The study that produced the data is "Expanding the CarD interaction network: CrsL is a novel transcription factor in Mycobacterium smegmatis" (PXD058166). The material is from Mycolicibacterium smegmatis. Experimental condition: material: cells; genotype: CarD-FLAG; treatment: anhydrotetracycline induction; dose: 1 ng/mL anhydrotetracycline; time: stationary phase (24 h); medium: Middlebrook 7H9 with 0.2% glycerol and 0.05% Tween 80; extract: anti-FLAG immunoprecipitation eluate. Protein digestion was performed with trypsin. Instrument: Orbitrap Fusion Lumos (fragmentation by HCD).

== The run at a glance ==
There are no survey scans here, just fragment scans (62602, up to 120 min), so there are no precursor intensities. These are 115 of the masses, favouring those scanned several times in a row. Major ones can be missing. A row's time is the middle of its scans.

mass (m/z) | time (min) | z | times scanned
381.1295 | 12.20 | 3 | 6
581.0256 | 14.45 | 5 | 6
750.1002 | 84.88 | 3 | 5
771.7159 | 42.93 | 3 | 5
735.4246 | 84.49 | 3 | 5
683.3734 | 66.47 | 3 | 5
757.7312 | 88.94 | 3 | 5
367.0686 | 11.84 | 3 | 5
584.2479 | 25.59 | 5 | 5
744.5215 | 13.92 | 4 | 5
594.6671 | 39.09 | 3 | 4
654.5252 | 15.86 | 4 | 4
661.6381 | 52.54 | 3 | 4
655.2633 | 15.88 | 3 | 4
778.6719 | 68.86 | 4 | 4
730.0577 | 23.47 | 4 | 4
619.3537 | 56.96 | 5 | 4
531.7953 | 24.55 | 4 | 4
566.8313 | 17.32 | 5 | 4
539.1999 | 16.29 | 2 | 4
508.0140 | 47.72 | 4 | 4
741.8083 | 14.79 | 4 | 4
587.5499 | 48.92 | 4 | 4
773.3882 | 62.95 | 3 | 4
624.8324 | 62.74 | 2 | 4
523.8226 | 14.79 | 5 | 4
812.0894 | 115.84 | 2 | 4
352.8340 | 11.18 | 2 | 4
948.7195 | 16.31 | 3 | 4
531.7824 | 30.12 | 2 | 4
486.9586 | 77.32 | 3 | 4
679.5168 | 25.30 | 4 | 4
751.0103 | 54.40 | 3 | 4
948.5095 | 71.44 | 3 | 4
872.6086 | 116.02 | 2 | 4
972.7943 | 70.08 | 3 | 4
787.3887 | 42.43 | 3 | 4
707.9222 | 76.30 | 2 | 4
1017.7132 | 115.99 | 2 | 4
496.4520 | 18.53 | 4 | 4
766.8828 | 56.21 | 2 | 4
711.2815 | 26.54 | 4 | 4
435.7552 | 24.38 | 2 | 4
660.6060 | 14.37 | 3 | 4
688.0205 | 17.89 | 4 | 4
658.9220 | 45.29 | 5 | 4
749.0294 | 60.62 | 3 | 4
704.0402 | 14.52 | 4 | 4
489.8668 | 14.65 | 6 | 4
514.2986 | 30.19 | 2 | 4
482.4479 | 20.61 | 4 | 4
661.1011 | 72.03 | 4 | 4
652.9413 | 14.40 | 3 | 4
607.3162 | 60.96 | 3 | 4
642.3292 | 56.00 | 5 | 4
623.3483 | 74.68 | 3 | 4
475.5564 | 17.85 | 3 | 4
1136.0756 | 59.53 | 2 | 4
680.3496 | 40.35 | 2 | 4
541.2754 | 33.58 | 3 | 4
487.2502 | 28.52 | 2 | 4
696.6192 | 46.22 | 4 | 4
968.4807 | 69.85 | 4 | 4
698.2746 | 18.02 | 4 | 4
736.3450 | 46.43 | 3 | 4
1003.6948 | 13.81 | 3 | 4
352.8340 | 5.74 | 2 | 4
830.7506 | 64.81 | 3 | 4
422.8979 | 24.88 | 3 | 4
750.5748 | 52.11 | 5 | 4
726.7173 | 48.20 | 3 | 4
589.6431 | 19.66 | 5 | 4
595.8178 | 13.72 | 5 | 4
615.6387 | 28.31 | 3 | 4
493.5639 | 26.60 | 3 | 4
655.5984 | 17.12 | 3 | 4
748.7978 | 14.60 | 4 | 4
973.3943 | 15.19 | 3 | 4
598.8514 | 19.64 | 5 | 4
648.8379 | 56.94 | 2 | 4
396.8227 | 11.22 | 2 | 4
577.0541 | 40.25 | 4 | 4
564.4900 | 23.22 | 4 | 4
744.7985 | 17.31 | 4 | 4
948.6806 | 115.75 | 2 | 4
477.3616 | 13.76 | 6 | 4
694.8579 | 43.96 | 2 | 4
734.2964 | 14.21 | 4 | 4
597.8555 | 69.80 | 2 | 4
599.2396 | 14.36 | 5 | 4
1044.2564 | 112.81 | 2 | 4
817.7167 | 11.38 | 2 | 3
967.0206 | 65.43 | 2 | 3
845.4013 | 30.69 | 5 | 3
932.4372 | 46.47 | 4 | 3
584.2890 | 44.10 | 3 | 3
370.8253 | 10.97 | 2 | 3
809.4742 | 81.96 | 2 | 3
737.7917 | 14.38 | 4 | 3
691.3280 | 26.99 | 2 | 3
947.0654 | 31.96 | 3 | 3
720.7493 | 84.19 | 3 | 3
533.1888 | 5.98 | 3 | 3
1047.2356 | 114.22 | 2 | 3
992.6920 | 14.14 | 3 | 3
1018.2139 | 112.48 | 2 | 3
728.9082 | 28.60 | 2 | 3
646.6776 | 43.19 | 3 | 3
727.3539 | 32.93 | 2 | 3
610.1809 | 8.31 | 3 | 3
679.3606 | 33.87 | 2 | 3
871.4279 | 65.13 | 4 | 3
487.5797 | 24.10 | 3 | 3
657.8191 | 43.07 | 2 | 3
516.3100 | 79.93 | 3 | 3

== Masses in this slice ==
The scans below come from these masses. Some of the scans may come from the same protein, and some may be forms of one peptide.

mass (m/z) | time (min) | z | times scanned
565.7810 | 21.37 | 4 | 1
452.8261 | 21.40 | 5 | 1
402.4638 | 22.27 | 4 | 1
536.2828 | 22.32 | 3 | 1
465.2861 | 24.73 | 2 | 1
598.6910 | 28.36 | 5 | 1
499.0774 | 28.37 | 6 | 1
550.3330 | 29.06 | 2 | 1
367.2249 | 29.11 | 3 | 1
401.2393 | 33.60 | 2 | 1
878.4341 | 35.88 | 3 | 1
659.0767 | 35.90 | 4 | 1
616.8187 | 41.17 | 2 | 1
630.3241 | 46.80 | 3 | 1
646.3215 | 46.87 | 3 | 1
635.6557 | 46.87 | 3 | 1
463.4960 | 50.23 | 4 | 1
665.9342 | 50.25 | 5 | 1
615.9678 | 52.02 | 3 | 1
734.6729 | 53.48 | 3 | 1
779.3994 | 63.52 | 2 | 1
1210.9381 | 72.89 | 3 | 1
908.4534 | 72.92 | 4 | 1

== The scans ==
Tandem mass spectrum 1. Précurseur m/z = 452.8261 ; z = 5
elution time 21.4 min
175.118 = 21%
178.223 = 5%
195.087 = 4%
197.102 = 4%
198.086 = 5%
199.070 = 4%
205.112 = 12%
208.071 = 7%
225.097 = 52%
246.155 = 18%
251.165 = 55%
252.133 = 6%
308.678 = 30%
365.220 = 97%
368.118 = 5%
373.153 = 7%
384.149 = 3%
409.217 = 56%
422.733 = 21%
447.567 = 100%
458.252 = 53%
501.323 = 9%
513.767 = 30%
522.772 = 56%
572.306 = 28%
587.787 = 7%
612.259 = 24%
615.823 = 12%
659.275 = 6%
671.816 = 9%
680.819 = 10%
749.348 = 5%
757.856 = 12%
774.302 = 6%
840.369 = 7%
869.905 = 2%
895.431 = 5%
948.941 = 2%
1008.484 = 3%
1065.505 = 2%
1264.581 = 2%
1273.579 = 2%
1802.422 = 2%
Explained peaks: 175.118 = y1+ +R, 246.155 = y2+ +A, 409.217 = y3+ +Y, 205.112 = y3++, 225.097 = b2+ +SH, 373.153 = b8++, 749.348 = b15++, 869.905 = b18++ +SPG, 197.102 = a2+, 384.149 = internal-PGGGD
Suggested sequence: SHPGGGDHVFIQGHASPGIYAR
Confidence in the match: 0.90
From: Pyruvate dehydrogenase E1 component (aceE, A0R0B0)

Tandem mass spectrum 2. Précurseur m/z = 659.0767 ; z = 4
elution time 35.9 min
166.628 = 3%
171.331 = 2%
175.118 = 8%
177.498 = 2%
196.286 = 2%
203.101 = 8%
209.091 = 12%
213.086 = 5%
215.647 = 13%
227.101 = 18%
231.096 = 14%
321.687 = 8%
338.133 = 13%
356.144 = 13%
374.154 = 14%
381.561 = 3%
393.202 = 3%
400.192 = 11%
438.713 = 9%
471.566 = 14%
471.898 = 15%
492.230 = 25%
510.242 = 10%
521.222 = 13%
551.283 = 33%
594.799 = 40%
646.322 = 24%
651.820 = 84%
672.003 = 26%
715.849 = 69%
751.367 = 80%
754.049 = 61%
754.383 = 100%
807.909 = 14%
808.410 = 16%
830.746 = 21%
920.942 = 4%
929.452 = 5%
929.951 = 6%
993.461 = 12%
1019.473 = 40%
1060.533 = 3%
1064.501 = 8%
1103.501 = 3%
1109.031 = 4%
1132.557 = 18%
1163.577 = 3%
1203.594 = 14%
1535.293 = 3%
Explained peaks: 175.118 = y1+ +R, 215.647 = y3++ +RV, 321.687 = y5++ +PD, 551.283 = y10++, 594.799 = y11++ +S, 651.820 = y12++ +N, 715.849 = y13++ +Q, 751.367 = y14++ +A, 807.909 = y15++ +L, 929.452 = y17++ +QD, 672.003 = y18+++ +R, 754.049 = y20+++ +FV, 830.746 = y22+++ +TE, 374.154 = b3+ +[+42.0106]-TTE, 521.222 = b4+ +F, 1019.473 = b8+, 510.242 = b8++, 1132.557 = b9+ +L, 1203.594 = b10+ +A, 754.383 = y6-NH3+, 920.942 = y17-NH3++, 227.101 = b2-H2O+, 356.144 = b3-H2O+, 203.101 = internal-TE-CO, 213.086 = internal-PD, 231.096 = internal-TE, 400.192 = internal-RQD, 808.410 = y15++ iso1, 929.951 = y17++ iso1
Suggested sequence: [+42.0106]-TTEFVRQDLAQNSSTAAEPDRVR
Confidence in the match: 0.99
From: Pyruvate dehydrogenase E1 component (aceE, A0R0B0)

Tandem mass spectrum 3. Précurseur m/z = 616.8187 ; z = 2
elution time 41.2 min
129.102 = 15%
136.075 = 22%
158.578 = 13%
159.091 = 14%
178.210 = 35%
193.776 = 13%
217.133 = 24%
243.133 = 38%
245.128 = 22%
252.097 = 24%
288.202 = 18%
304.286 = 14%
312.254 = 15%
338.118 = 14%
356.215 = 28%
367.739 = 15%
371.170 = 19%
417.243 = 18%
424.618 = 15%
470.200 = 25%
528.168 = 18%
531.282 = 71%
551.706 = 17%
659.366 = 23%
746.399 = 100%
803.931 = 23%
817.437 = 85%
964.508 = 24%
Explained peaks: 288.202 = y2+ +LR, 417.243 = y3+ +E, 659.366 = y5+ +EI, 746.399 = y6+ +S, 817.437 = y7+ +A, 964.508 = y8+ +F, 531.282 = y9++ +P, 252.097 = b3-NH3+, 470.200 = b5-NH3+, 217.133 = internal-PF-CO, 243.133 = internal-EI, 245.128 = internal-PF, 356.215 = internal-IEL
Suggested sequence: NGPFASEIELR
Confidence in the match: 0.99
From: CBS domain protein (MSMEG_4495, A0R0S9)

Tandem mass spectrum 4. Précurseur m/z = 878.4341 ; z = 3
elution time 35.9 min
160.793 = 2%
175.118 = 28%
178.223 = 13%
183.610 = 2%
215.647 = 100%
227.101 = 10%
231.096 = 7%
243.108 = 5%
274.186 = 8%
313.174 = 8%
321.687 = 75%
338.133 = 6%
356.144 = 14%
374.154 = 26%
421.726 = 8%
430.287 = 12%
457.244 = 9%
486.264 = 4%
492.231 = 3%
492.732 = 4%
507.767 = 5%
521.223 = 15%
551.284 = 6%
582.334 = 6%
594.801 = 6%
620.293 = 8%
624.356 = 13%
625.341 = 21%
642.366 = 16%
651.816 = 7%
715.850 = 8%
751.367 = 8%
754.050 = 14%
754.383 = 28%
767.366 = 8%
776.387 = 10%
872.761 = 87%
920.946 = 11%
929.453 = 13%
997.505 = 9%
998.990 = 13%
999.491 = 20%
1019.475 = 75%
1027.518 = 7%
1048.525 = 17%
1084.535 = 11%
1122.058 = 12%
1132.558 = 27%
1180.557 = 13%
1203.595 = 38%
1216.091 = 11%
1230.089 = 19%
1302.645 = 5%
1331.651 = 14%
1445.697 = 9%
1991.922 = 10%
The same neutral mass as scan 2, in a different charge state and at about the same time. Shared peaks include that scan's y5++, y10++, y11++, y12++, y13++, y14++, y17++ and y20+++.
Explained peaks: 175.118 = y1+ +R, 274.186 = y2+ +V, 430.287 = y3+ +R, 215.647 = y3++, 642.366 = y5+ +PD, 321.687 = y5++, 421.726 = y7++ +AE, 457.244 = y8++ +A, 507.767 = y9++ +T, 551.284 = y10++ +S, 594.801 = y11++ +S, 1302.645 = y12+ +N, 651.816 = y12++, 715.850 = y13++ +Q, 751.367 = y14++ +A, 929.453 = y17++ +QDL, 754.050 = y20+++ +FVR, 374.154 = b3+ +[+42.0106]-TTE, 521.223 = b4+ +F, 620.293 = b5+ +V, 776.387 = b6+ +R, 1019.475 = b8+ +QD, 1132.558 = b9+ +L, 1203.595 = b10+ +A, 1331.651 = b11+ +Q, 1445.697 = b12+ +N, 1991.922 = b18+, 1180.557 = b21++ +PDR, 1230.089 = b22++ +V, 624.356 = y5-H2O+, 625.341 = y5-NH3+, 313.174 = y5-NH3++, 754.383 = y6-NH3+, 997.505 = y9-NH3+, 1084.535 = y10-NH3+, 920.946 = y17-NH3++, 998.990 = y18-NH3++, 1048.525 = y19-NH3++, 1122.058 = y20-NH3++, 227.101 = b2-H2O+, 356.144 = b3-H2O+, 872.761 = p-NH3+++, 231.096 = internal-TE, 243.108 = internal-QN, 999.491 = y18-NH3++ iso1
Suggested sequence: [+42.0106]-TTEFVRQDLAQNSSTAAEPDRVR
Confidence in the match: 0.99
From: Pyruvate dehydrogenase E1 component (aceE, A0R0B0)

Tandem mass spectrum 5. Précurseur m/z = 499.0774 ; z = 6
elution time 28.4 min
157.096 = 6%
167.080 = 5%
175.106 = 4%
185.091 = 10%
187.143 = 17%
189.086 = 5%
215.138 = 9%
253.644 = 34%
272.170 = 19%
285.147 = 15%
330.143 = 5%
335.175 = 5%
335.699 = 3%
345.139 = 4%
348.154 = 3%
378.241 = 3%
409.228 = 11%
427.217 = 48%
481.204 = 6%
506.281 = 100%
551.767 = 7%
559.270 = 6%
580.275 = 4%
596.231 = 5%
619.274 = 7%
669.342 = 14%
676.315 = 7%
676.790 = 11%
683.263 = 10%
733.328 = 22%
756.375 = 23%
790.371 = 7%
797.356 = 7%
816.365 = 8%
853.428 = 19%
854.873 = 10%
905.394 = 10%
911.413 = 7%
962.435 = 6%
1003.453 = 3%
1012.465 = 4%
Explained peaks: 272.170 = y2+ +PR, 409.228 = y3+ +H, 506.281 = y4+ +P, 253.644 = y4++, 669.342 = y5+ +Y, 335.175 = y5++, 756.375 = y6+ +S, 853.428 = y7+ +P, 427.217 = y7++, 285.147 = y7+++, 215.138 = b2+ +LT, 559.270 = b5+ +TDQ, 1012.465 = b19++, 1003.453 = b19-H2O++, 187.143 = a2+, 157.096 = internal-PS-CO, 167.080 = internal-PS-H2O, 185.091 = internal-PS, 330.143 = internal-PSY-H2O, 345.139 = internal-TDQ, 348.154 = internal-PSY
Suggested sequence: LTTDQLDGFRQEHSHSGGGLPSYPHPR
Confidence in the match: 0.90
From: Pyruvate dehydrogenase E1 component (aceE, A0R0B0)

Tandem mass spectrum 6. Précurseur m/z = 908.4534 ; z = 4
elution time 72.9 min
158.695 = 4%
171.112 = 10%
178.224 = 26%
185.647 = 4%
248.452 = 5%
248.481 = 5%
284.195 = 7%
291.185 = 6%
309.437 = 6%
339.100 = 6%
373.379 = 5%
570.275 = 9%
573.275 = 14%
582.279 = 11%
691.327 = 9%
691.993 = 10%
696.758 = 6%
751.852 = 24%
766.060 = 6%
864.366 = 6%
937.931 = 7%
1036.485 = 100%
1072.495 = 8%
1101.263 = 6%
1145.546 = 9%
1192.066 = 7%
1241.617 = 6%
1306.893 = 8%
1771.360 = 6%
Explained peaks: 1072.495 = y9+, 751.852 = y12++ +PWF, 582.279 = y14+++ +LE, 1036.485 = y17++ +PTE, 691.327 = y17+++, 171.112 = b2+ +VA, 284.195 = b3+ +I, 1192.066 = y20-NH3++, 570.275 = internal-PTELE
Suggested sequence: VAIPALTSTDYVNTIPTELEPWFPGDEDVERR
Confidence in the match: 0.60
From: Pyruvate dehydrogenase E1 component (aceE, A0R0B0), if the peptide is right

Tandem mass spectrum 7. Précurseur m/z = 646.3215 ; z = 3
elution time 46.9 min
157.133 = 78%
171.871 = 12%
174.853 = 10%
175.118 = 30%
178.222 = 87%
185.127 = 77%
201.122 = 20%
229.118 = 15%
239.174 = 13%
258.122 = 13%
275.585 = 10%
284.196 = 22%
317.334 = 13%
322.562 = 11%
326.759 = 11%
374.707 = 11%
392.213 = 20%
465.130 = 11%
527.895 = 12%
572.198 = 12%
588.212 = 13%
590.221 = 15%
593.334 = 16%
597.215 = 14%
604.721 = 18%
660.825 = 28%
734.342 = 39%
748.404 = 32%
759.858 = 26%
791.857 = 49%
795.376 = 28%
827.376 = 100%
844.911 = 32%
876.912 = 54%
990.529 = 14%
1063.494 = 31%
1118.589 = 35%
Explained peaks: 175.118 = y1+ +R, 748.404 = y5+, 374.707 = y5++, 990.529 = y7+ +EI, 1118.589 = y8+ +Q, 660.825 = y10++ +SD, 734.342 = y11++ +M[+15.9949], 791.857 = y12++ +D, 827.376 = y13++ +A, 876.912 = y14++ +V, 185.127 = b2+ +AL, 284.196 = b3+ +V, 759.858 = y12-CH4SO++, 795.376 = y13-CH4SO++, 844.911 = y14-CH4SO++, 157.133 = a2+
Suggested sequence: ALVADM[+15.9949]SDQEIW[+31.9898]NLKR
Confidence in the match: 0.85
From: Pyruvate dehydrogenase E1 component (aceE, A0R0B0)

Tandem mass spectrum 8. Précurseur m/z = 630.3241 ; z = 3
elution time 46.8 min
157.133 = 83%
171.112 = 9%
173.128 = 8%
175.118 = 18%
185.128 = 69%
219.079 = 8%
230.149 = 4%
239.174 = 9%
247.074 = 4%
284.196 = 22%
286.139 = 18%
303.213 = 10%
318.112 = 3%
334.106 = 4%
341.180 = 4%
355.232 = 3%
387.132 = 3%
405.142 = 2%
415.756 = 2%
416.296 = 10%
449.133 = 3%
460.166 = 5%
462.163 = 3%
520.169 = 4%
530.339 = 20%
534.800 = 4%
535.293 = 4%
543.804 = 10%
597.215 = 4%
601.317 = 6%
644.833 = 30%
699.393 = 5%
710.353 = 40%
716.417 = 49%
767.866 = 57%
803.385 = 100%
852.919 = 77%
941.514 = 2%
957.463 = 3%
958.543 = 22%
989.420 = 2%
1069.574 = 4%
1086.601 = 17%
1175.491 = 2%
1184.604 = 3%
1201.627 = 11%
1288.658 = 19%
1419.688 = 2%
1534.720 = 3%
Against scan 7, this peptide measures about 47.99 Da lighter. Shared peaks include that scan's b2+, b3+ and y1+. Moved by the same mass, divided by the ion's charge: that scan's y11++ to 710.353, y12++ to 767.866, y13++ to 803.385, y14++ to 852.919.
Explained peaks: 175.118 = y1+ +R, 303.213 = y2+ +K, 416.296 = y3+ +L, 530.339 = y4+ +N, 716.417 = y5+ +W, 958.543 = y7+ +EI, 1086.601 = y8+ +Q, 543.804 = y8++, 1201.627 = y9+ +D, 601.317 = y9++, 1288.658 = y10+ +S, 644.833 = y10++, 1419.688 = y11+ +M, 710.353 = y11++, 1534.720 = y12+ +D, 767.866 = y12++, 803.385 = y13++ +A, 852.919 = y14++ +V, 185.128 = b2+ +AL, 284.196 = b3+ +V, 355.232 = b4+ +A, 699.393 = y5-NH3+, 941.514 = y7-NH3+, 1069.574 = y8-NH3+, 534.800 = y8-H2O++, 535.293 = y8-NH3++, 1184.604 = y9-NH3+, 157.133 = a2+, 171.112 = internal-VA, 219.079 = internal-MS, 247.074 = internal-DM, 286.139 = internal-VAD, 318.112 = internal-ADM, 334.106 = internal-DMS, 405.142 = internal-ADMS, 449.133 = internal-DMSD, 460.166 = internal-SDQE, 462.163 = internal-MSDQ
Suggested sequence: ALVADMSDQEIWNLKR
Confidence in the match: 0.99
From: Pyruvate dehydrogenase E1 component (aceE, A0R0B0)

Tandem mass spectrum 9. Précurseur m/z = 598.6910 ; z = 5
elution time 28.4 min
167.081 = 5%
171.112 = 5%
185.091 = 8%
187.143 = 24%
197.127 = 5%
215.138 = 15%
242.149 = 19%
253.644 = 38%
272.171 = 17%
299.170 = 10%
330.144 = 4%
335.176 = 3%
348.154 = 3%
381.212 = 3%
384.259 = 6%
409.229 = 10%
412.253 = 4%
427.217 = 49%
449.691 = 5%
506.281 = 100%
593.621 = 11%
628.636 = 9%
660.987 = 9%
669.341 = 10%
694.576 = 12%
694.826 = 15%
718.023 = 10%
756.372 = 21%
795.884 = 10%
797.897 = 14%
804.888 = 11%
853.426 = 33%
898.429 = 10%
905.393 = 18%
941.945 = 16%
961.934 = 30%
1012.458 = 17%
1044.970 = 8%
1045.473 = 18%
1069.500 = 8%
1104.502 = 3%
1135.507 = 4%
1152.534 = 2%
Same neutral mass as scan 5, in a different charge state and at about the same time. Shared peaks include scan 5's y3+, y4+, y4++, y5+, y5++, y6+, y7+ and y7++.
Explained peaks: 272.171 = y2+ +PR, 409.229 = y3+ +H, 506.281 = y4+ +P, 253.644 = y4++, 669.341 = y5+ +Y, 335.176 = y5++, 756.372 = y6+ +S, 853.426 = y7+ +P, 427.217 = y7++, 215.138 = b2+ +LT, 1012.458 = b19++, 197.127 = b2-H2O+, 1152.534 = b22-NH3++, 187.143 = a2+, 167.081 = internal-PS-H2O, 171.112 = internal-GL, 185.091 = internal-PS, 242.149 = internal-QL, 330.144 = internal-PSY-H2O, 348.154 = internal-PSY
Suggested sequence: LTTDQLDGFRQEHSHSGGGLPSYPHPR
Confidence in the match: 0.90
From: Pyruvate dehydrogenase E1 component (aceE, A0R0B0)

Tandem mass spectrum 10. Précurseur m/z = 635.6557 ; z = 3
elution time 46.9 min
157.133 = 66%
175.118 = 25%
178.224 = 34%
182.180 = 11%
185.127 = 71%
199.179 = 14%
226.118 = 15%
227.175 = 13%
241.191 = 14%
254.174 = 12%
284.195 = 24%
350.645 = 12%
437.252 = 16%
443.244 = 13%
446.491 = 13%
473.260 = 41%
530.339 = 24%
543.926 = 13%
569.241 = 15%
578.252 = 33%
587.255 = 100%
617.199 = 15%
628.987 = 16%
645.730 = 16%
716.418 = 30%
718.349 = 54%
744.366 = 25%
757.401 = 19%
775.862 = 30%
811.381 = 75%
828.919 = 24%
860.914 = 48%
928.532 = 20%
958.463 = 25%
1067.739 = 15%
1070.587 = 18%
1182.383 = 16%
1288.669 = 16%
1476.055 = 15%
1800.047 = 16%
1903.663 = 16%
Against scan 8, this peptide measures about 15.99 Da heavier. The peaks in common include that scan's b2+, b3+, y1+, y4+, y5+ and y10+. Shifted by that mass, divided by the ion's charge: scan 8's y11++ to 718.349, y12++ to 775.862, y13++ to 811.381, y14++ to 860.914.
Explained peaks: 175.118 = y1+ +R, 530.339 = y4+ +NLK, 716.418 = y5+ +W, 1288.669 = y10+, 718.349 = y11++ +M[+15.9949], 775.862 = y12++ +D, 811.381 = y13++ +A, 860.914 = y14++ +V, 185.127 = b2+ +AL, 284.195 = b3+ +V, 828.919 = y14-CH4SO++, 157.133 = a2+
Suggested sequence: ALVADM[+15.9949]SDQEIWNLKR
Confidence in the match: 0.99
From: Pyruvate dehydrogenase E1 component (aceE, A0R0B0)

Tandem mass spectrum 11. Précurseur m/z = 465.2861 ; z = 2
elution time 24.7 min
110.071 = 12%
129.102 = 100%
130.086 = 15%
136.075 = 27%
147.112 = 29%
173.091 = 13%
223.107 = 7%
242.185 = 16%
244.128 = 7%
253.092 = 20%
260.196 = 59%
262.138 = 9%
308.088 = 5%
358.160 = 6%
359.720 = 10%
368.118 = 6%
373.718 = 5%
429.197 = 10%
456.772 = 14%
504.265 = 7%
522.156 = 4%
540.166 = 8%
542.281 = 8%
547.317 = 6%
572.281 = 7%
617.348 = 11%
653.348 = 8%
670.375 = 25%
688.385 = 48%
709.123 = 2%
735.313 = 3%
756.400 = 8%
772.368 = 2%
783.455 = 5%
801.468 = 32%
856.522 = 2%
Explained peaks: 147.112 = y1+ +K, 260.196 = y2+ +L, 504.265 = y4+ +ED, 617.348 = y5+ +L, 688.385 = y6+ +A, 801.468 = y7+ +L, 242.185 = b2+ +KL, 670.375 = b6+, 783.455 = b7+ +L, 129.102 = y1-H2O+, 130.086 = y1-NH3+, 653.348 = b6-NH3+, 456.772 = p-NH3++, 358.160 = internal-LED, 429.197 = internal-ALED
Suggested sequence: KLALEDLK
Confidence in the match: 0.99
From: Pyruvate dehydrogenase E1 component (aceE, A0R0B0)

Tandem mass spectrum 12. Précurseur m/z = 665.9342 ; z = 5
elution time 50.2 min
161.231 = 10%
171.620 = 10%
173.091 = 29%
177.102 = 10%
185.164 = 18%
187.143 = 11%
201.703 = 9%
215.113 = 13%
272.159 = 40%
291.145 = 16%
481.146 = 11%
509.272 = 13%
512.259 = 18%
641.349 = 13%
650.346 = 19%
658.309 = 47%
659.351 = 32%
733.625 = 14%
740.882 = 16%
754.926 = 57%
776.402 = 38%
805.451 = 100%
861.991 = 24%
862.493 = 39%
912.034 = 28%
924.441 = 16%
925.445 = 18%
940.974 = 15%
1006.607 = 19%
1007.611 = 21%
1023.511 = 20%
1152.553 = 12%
Explained peaks: 924.441 = y7+, 1023.511 = y8+ +V, 512.259 = y8++, 1152.553 = y9+ +E, 658.309 = y10++ +Y, 659.351 = b14++, 740.882 = b15++ +Y, 776.402 = b16++ +A, 650.346 = b14-H2O++, 925.445 = y7+ iso1
Suggested sequence: AQRPGVGVGGHISTYASSATLYEVGFNHFFR
Confidence in the match: 0.60
From: Pyruvate dehydrogenase E1 component (aceE, A0R0B0), if the peptide is right

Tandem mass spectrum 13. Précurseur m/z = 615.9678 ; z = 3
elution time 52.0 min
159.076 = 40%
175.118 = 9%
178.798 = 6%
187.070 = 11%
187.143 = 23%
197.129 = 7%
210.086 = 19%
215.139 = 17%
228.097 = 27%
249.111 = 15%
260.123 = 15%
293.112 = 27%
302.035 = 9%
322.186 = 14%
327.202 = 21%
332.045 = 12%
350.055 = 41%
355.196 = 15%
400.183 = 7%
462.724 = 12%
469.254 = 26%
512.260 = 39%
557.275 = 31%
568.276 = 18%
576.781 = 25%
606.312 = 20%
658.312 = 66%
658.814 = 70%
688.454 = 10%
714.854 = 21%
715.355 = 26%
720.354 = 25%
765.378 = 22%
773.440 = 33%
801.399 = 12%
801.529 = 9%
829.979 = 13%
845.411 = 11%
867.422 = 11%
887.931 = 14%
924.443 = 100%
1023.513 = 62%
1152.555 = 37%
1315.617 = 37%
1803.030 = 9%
Explained peaks: 175.118 = y1+ +R, 322.186 = y2+ +F, 469.254 = y3+ +F, 606.312 = y4+ +H, 720.354 = y5+ +N, 867.422 = y6+ +F, 924.443 = y7+ +G, 462.724 = y7++, 1023.513 = y8+ +V, 512.260 = y8++, 1152.555 = y9+ +E, 576.781 = y9++, 1315.617 = y10+ +Y, 658.312 = y10++, 714.854 = y11++ +L, 765.378 = y12++ +T, 887.931 = y15++ +SSA, 159.076 = b2+ +AS, 228.097 = b3-H2O+, 400.183 = b5-H2O+, 187.143 = internal-TL-CO, 197.129 = internal-TL-H2O, 215.139 = internal-TL, 260.123 = internal-SAT, 293.112 = internal-YE, 658.814 = y10++ iso1, 715.355 = y11++ iso1
Suggested sequence: ASSATLYEVGFNHFFR
Confidence in the match: 0.99
From: Pyruvate dehydrogenase E1 component (aceE, A0R0B0)

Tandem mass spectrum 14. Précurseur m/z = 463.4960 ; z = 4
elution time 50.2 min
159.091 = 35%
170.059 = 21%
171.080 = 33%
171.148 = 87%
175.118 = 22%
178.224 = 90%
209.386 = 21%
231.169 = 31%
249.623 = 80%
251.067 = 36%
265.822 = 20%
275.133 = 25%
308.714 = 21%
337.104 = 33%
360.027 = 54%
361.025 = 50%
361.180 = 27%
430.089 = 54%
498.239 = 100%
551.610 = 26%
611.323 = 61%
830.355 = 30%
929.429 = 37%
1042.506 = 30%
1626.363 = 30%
Explained peaks: 175.118 = y1+ +R, 361.180 = y3+ +AD, 498.239 = y4+ +H, 249.623 = y4++, 611.323 = y5+ +L, 551.610 = y13+++, 171.148 = a2+, 159.091 = immonium W
Suggested sequence: VVWGREWDVLLHADR
Confidence in the match: 0.90
From: Pyruvate dehydrogenase E1 component (aceE, A0R0B0)

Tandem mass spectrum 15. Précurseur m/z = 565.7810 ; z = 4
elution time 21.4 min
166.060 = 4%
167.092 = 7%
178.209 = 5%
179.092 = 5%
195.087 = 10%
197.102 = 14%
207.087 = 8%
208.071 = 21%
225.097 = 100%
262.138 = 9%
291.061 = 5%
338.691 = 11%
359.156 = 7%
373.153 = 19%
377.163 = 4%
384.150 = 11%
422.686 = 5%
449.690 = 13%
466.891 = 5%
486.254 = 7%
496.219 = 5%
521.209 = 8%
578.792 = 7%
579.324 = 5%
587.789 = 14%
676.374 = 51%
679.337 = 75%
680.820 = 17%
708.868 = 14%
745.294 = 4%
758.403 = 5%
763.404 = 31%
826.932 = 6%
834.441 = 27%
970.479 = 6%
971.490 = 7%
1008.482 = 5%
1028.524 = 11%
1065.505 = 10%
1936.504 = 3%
Explained peaks: 579.324 = y5+, 676.374 = y6+ +P, 338.691 = y6++, 763.404 = y7+ +S, 834.441 = y8+ +A, 486.254 = y9++ +H, 1028.524 = y10+ +G, 578.792 = y11++ +Q, 708.868 = y13++ +FI, 758.403 = y14++ +V, 826.932 = y15++ +H, 679.337 = y20+++, 225.097 = b2+ +SH, 745.294 = b8+, 373.153 = b8++, 422.686 = b9++ +V, 496.219 = b10++ +F, 207.087 = b2-H2O+, 197.102 = a2+, 167.092 = internal-GH-CO, 195.087 = internal-GH, 384.150 = internal-PGGGD, 521.209 = internal-PGGGDH
Suggested sequence: SHPGGGDHVFIQGHASPGIYAR
Confidence in the match: 0.99
From: Pyruvate dehydrogenase E1 component (aceE, A0R0B0)

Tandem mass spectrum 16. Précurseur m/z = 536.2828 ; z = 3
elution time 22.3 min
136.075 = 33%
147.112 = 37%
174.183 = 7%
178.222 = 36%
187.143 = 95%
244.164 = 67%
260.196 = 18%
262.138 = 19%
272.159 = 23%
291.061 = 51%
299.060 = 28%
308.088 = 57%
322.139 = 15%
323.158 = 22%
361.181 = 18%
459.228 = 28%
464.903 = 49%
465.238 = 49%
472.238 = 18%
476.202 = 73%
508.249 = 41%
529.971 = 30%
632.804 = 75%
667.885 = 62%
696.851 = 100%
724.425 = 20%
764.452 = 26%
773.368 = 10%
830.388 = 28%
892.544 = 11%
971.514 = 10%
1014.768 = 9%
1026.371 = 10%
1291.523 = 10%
Explained peaks: 361.181 = y3+ +EGR, 508.249 = y4+ +F, 323.158 = y5++ +H, 773.368 = y6+ +Q, 830.388 = y7+ +G, 472.238 = y8++ +L, 632.804 = y11++ +GYT, 696.851 = y12++ +K, 464.903 = y12+++, 187.143 = a2+, 272.159 = internal-TLG, 322.139 = internal-GYT, 136.075 = immonium Y, 465.238 = y12+++ iso1
Suggested sequence: TIKGYTLGQHFEGR
Confidence in the match: 0.99
From: Pyruvate dehydrogenase E1 component (aceE, A0R0B0)

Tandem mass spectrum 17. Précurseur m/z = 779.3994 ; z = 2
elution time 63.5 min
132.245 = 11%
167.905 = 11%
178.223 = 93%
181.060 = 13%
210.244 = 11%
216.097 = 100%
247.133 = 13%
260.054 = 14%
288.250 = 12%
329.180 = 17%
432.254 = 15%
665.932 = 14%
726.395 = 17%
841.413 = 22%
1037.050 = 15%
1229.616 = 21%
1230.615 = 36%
Explained peaks: 432.254 = y4+, 726.395 = y6+ +FF, 841.413 = y7+ +D, 1229.616 = y11+, 216.097 = b2+ +SQ, 329.180 = b3+ +I
Suggested sequence: SQISTSLDFFLSGR
Confidence in the match: 0.90
From: Sodium:solute symporter (MSMEG_3689, A0QYK4)

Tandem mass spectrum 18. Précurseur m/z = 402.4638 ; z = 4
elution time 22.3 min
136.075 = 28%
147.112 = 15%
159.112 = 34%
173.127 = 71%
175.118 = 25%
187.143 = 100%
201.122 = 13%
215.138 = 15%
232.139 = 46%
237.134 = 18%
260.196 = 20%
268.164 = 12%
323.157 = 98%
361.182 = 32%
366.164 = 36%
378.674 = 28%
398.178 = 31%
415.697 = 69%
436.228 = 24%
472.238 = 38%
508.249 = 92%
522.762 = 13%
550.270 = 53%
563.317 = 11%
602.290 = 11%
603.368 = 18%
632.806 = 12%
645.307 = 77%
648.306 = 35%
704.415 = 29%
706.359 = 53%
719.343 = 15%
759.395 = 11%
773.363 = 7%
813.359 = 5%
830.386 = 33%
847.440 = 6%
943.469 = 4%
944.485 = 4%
The same neutral mass as scan 16, at another charge and at about the same time. Shared peaks include scan 16's y3+, y4+, y5++, y6+, y7+, y8++ and y11++.
Explained peaks: 175.118 = y1+ +R, 232.139 = y2+ +G, 361.182 = y3+ +E, 508.249 = y4+ +F, 645.307 = y5+ +H, 323.157 = y5++, 773.363 = y6+ +Q, 830.386 = y7+ +G, 415.697 = y7++, 943.469 = y8+ +L, 472.238 = y8++, 522.762 = y9++ +T, 632.806 = y11++ +GY, 215.138 = b2+ +TI, 563.317 = b5+ +KGY, 378.674 = y6-NH3++, 813.359 = y7-NH3+, 187.143 = a2+, 436.228 = internal-LGQH, 136.075 = immonium Y
Suggested sequence: TIKGYTLGQHFEGR
Confidence in the match: 0.99
From: Pyruvate dehydrogenase E1 component (aceE, A0R0B0)

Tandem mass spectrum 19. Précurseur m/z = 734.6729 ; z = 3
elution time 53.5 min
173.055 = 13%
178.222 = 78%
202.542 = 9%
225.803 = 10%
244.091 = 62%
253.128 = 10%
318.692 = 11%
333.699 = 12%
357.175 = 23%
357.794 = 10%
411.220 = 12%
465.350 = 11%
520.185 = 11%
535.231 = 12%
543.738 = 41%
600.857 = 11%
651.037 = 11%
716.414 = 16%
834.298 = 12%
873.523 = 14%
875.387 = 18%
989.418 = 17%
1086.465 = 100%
Explained peaks: 411.220 = y3+ +TYK, 989.418 = y8+, 1086.465 = y9+ +P, 543.738 = y9++, 173.055 = b2+ +DG, 244.091 = b3+ +A, 357.175 = b4+ +L
Suggested sequence: DGALVNLMNSTPDGDYQTYK
Confidence in the match: 0.90
From: Pyruvate dehydrogenase E1 component (aceE, A0R0B0)

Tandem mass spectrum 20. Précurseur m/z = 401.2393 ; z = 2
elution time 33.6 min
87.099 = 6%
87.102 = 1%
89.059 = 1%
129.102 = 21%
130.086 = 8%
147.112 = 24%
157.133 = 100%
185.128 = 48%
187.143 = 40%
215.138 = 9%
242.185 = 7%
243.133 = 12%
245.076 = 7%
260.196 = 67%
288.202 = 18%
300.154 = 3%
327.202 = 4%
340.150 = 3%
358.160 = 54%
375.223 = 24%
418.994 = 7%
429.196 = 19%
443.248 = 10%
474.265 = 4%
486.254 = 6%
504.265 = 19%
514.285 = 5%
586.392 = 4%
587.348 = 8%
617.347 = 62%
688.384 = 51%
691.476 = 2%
Relative to scan 11, this peptide measures about 128.09 Da lighter. Recurring here: scan 11's y1+, y2+, y4+, y5+ and y6+.
Explained peaks: 147.112 = y1+ +K, 260.196 = y2+ +L, 375.223 = y3+ +D, 504.265 = y4+ +E, 617.347 = y5+ +L, 688.384 = y6+ +A, 185.128 = b2+ +LA, 129.102 = y1-H2O+, 130.086 = y1-NH3+, 242.185 = y2-H2O+, 486.254 = y4-H2O+, 157.133 = a2+, 215.138 = internal-LE-CO, 243.133 = internal-LE, 245.076 = internal-ED, 340.150 = internal-LED-H2O, 358.160 = internal-LED, 429.196 = internal-ALED
Suggested sequence: LALEDLK
Confidence in the match: 0.99
From: Pyruvate dehydrogenase E1 component (aceE, A0R0B0)

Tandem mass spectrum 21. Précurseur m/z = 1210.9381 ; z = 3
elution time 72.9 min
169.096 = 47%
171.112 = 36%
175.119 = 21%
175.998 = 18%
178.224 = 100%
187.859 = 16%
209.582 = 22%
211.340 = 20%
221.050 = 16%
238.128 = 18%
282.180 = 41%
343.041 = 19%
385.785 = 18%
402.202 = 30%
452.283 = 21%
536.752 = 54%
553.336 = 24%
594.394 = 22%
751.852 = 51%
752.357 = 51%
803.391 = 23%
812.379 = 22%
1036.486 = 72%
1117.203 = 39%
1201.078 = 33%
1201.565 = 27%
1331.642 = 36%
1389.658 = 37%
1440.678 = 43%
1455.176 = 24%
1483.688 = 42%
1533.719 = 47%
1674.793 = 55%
Explained peaks: 175.119 = y1+ +R, 803.391 = y6+, 402.202 = y6++, 536.752 = y9++ +PGD, 751.852 = y12++ +PWF, 1036.486 = y17++, 1331.642 = y22++, 1533.719 = y26++, 171.112 = b2+ +VA, 452.283 = b5+ +IPA, 1201.565 = y10-H2O+, 282.180 = internal-AIP, 752.357 = y12++ iso1
Suggested sequence: VAIPALTSTDYVNTIPTELEPWFPGDEDVERR
Confidence in the match: 0.90
From: Pyruvate dehydrogenase E1 component (aceE, A0R0B0)

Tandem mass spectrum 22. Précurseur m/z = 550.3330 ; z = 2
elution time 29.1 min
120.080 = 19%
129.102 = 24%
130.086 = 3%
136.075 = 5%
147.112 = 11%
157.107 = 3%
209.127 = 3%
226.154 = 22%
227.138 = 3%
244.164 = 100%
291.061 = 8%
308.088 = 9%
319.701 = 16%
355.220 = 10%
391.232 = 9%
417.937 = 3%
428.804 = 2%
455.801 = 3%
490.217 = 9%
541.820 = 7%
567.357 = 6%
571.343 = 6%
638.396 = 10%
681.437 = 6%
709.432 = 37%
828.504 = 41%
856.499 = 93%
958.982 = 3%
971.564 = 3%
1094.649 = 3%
Explained peaks: 147.112 = y1+ +K, 244.164 = y2+ +P, 391.232 = y3+ +F, 567.357 = b5+, 638.396 = b6+ +A, 319.701 = b6++, 709.432 = b7+ +A, 355.220 = b7++, 856.499 = b8+ +F, 129.102 = y1-H2O+, 130.086 = y1-NH3+, 226.154 = y2-H2O+, 227.138 = y2-NH3+, 681.437 = a7+, 828.504 = a8+, 541.820 = p-NH3++, 120.080 = immonium F
Suggested sequence: RSPIIAAFPK
Confidence in the match: 0.99
From: Sodium:solute symporter (MSMEG_3689, A0QYK4)

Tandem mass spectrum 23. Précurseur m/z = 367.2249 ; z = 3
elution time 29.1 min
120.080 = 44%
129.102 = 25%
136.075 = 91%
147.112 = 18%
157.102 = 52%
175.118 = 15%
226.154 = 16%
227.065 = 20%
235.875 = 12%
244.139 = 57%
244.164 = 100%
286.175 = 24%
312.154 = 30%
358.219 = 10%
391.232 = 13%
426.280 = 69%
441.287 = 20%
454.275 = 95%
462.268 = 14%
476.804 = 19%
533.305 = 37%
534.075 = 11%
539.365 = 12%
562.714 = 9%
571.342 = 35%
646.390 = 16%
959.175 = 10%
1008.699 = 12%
The same neutral mass as scan 22, in a different charge state and at about the same time. Shared peaks include that scan's y1+, y2+ and y3+.
Explained peaks: 147.112 = y1+ +K, 244.164 = y2+ +P, 391.232 = y3+ +F, 462.268 = y4+ +A, 533.305 = y5+ +A, 646.390 = y6+ +I, 244.139 = b2+ +RS, 454.275 = b4+ +PI, 129.102 = y1-H2O+, 226.154 = y2-H2O+, 426.280 = a4+, 120.080 = immonium F
Suggested sequence: RSPIIAAFPK
Confidence in the match: 0.99
From: Sodium:solute symporter (MSMEG_3689, A0QYK4)

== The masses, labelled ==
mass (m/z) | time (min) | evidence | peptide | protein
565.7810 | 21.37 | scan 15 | SHPGGGDHVFIQGHASPGIYAR | aceE
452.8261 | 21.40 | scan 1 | SHPGGGDHVFIQGHASPGIYAR | aceE
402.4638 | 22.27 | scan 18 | TIKGYTLGQHFEGR | aceE
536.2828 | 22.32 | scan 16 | TIKGYTLGQHFEGR | aceE
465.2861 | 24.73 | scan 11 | KLALEDLK | aceE
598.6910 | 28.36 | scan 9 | LTTDQLDGFRQEHSHSGGGLPSYPHPR | aceE
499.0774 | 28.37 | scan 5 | LTTDQLDGFRQEHSHSGGGLPSYPHPR | aceE
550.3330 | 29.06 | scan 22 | RSPIIAAFPK | Sodium:solute symporter (A0QYK4)
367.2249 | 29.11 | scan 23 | RSPIIAAFPK | Sodium:solute symporter (A0QYK4)
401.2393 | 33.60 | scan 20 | LALEDLK | aceE
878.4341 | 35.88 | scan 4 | [+42.0106]-TTEFVRQDLAQNSSTAAEPDRVR | aceE
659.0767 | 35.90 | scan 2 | [+42.0106]-TTEFVRQDLAQNSSTAAEPDRVR | aceE
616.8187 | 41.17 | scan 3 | NGPFASEIELR | CBS domain protein (A0R0S9)
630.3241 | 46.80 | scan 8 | ALVADMSDQEIWNLKR | aceE
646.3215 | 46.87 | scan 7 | ALVADM[+15.9949]SDQEIW[+31.9898]NLKR | aceE
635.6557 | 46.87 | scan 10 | ALVADM[+15.9949]SDQEIWNLKR | aceE
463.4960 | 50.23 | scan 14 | VVWGREWDVLLHADR | aceE
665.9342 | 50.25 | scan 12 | AQRPGVGVGGHISTYASSATLYEVGFNHFFR (uncertain) | aceE, if the peptide is right
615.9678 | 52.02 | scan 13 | ASSATLYEVGFNHFFR | aceE
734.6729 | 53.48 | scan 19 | DGALVNLMNSTPDGDYQTYK | aceE
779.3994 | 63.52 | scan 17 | SQISTSLDFFLSGR | Sodium:solute symporter (A0QYK4)
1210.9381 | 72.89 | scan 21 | VAIPALTSTDYVNTIPTELEPWFPGDEDVERR | aceE
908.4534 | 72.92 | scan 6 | VAIPALTSTDYVNTIPTELEPWFPGDEDVERR (uncertain) | aceE, if the peptide is right

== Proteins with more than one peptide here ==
- Scans 1, 2, 4, 5, 7, 8, 9, 10, 11, 13, 14, 15, 16, 18, 19, 20 and 21: 11 peptides of Pyruvate dehydrogenase E1 component (aceE, A0R0B0). These scans cover residues 2-24, 77-108, 139-154, 157-178, 185-211, 322-356, 376-391, 420-433 and 441-448 of its 929 residues. Scans 6 and 12 may belong here too.
- Scans 17, 22 and 23: 2 peptides of Sodium:solute symporter (MSMEG_3689, A0QYK4). These scans cover residues 47-60 and 304-313 of its 576 residues.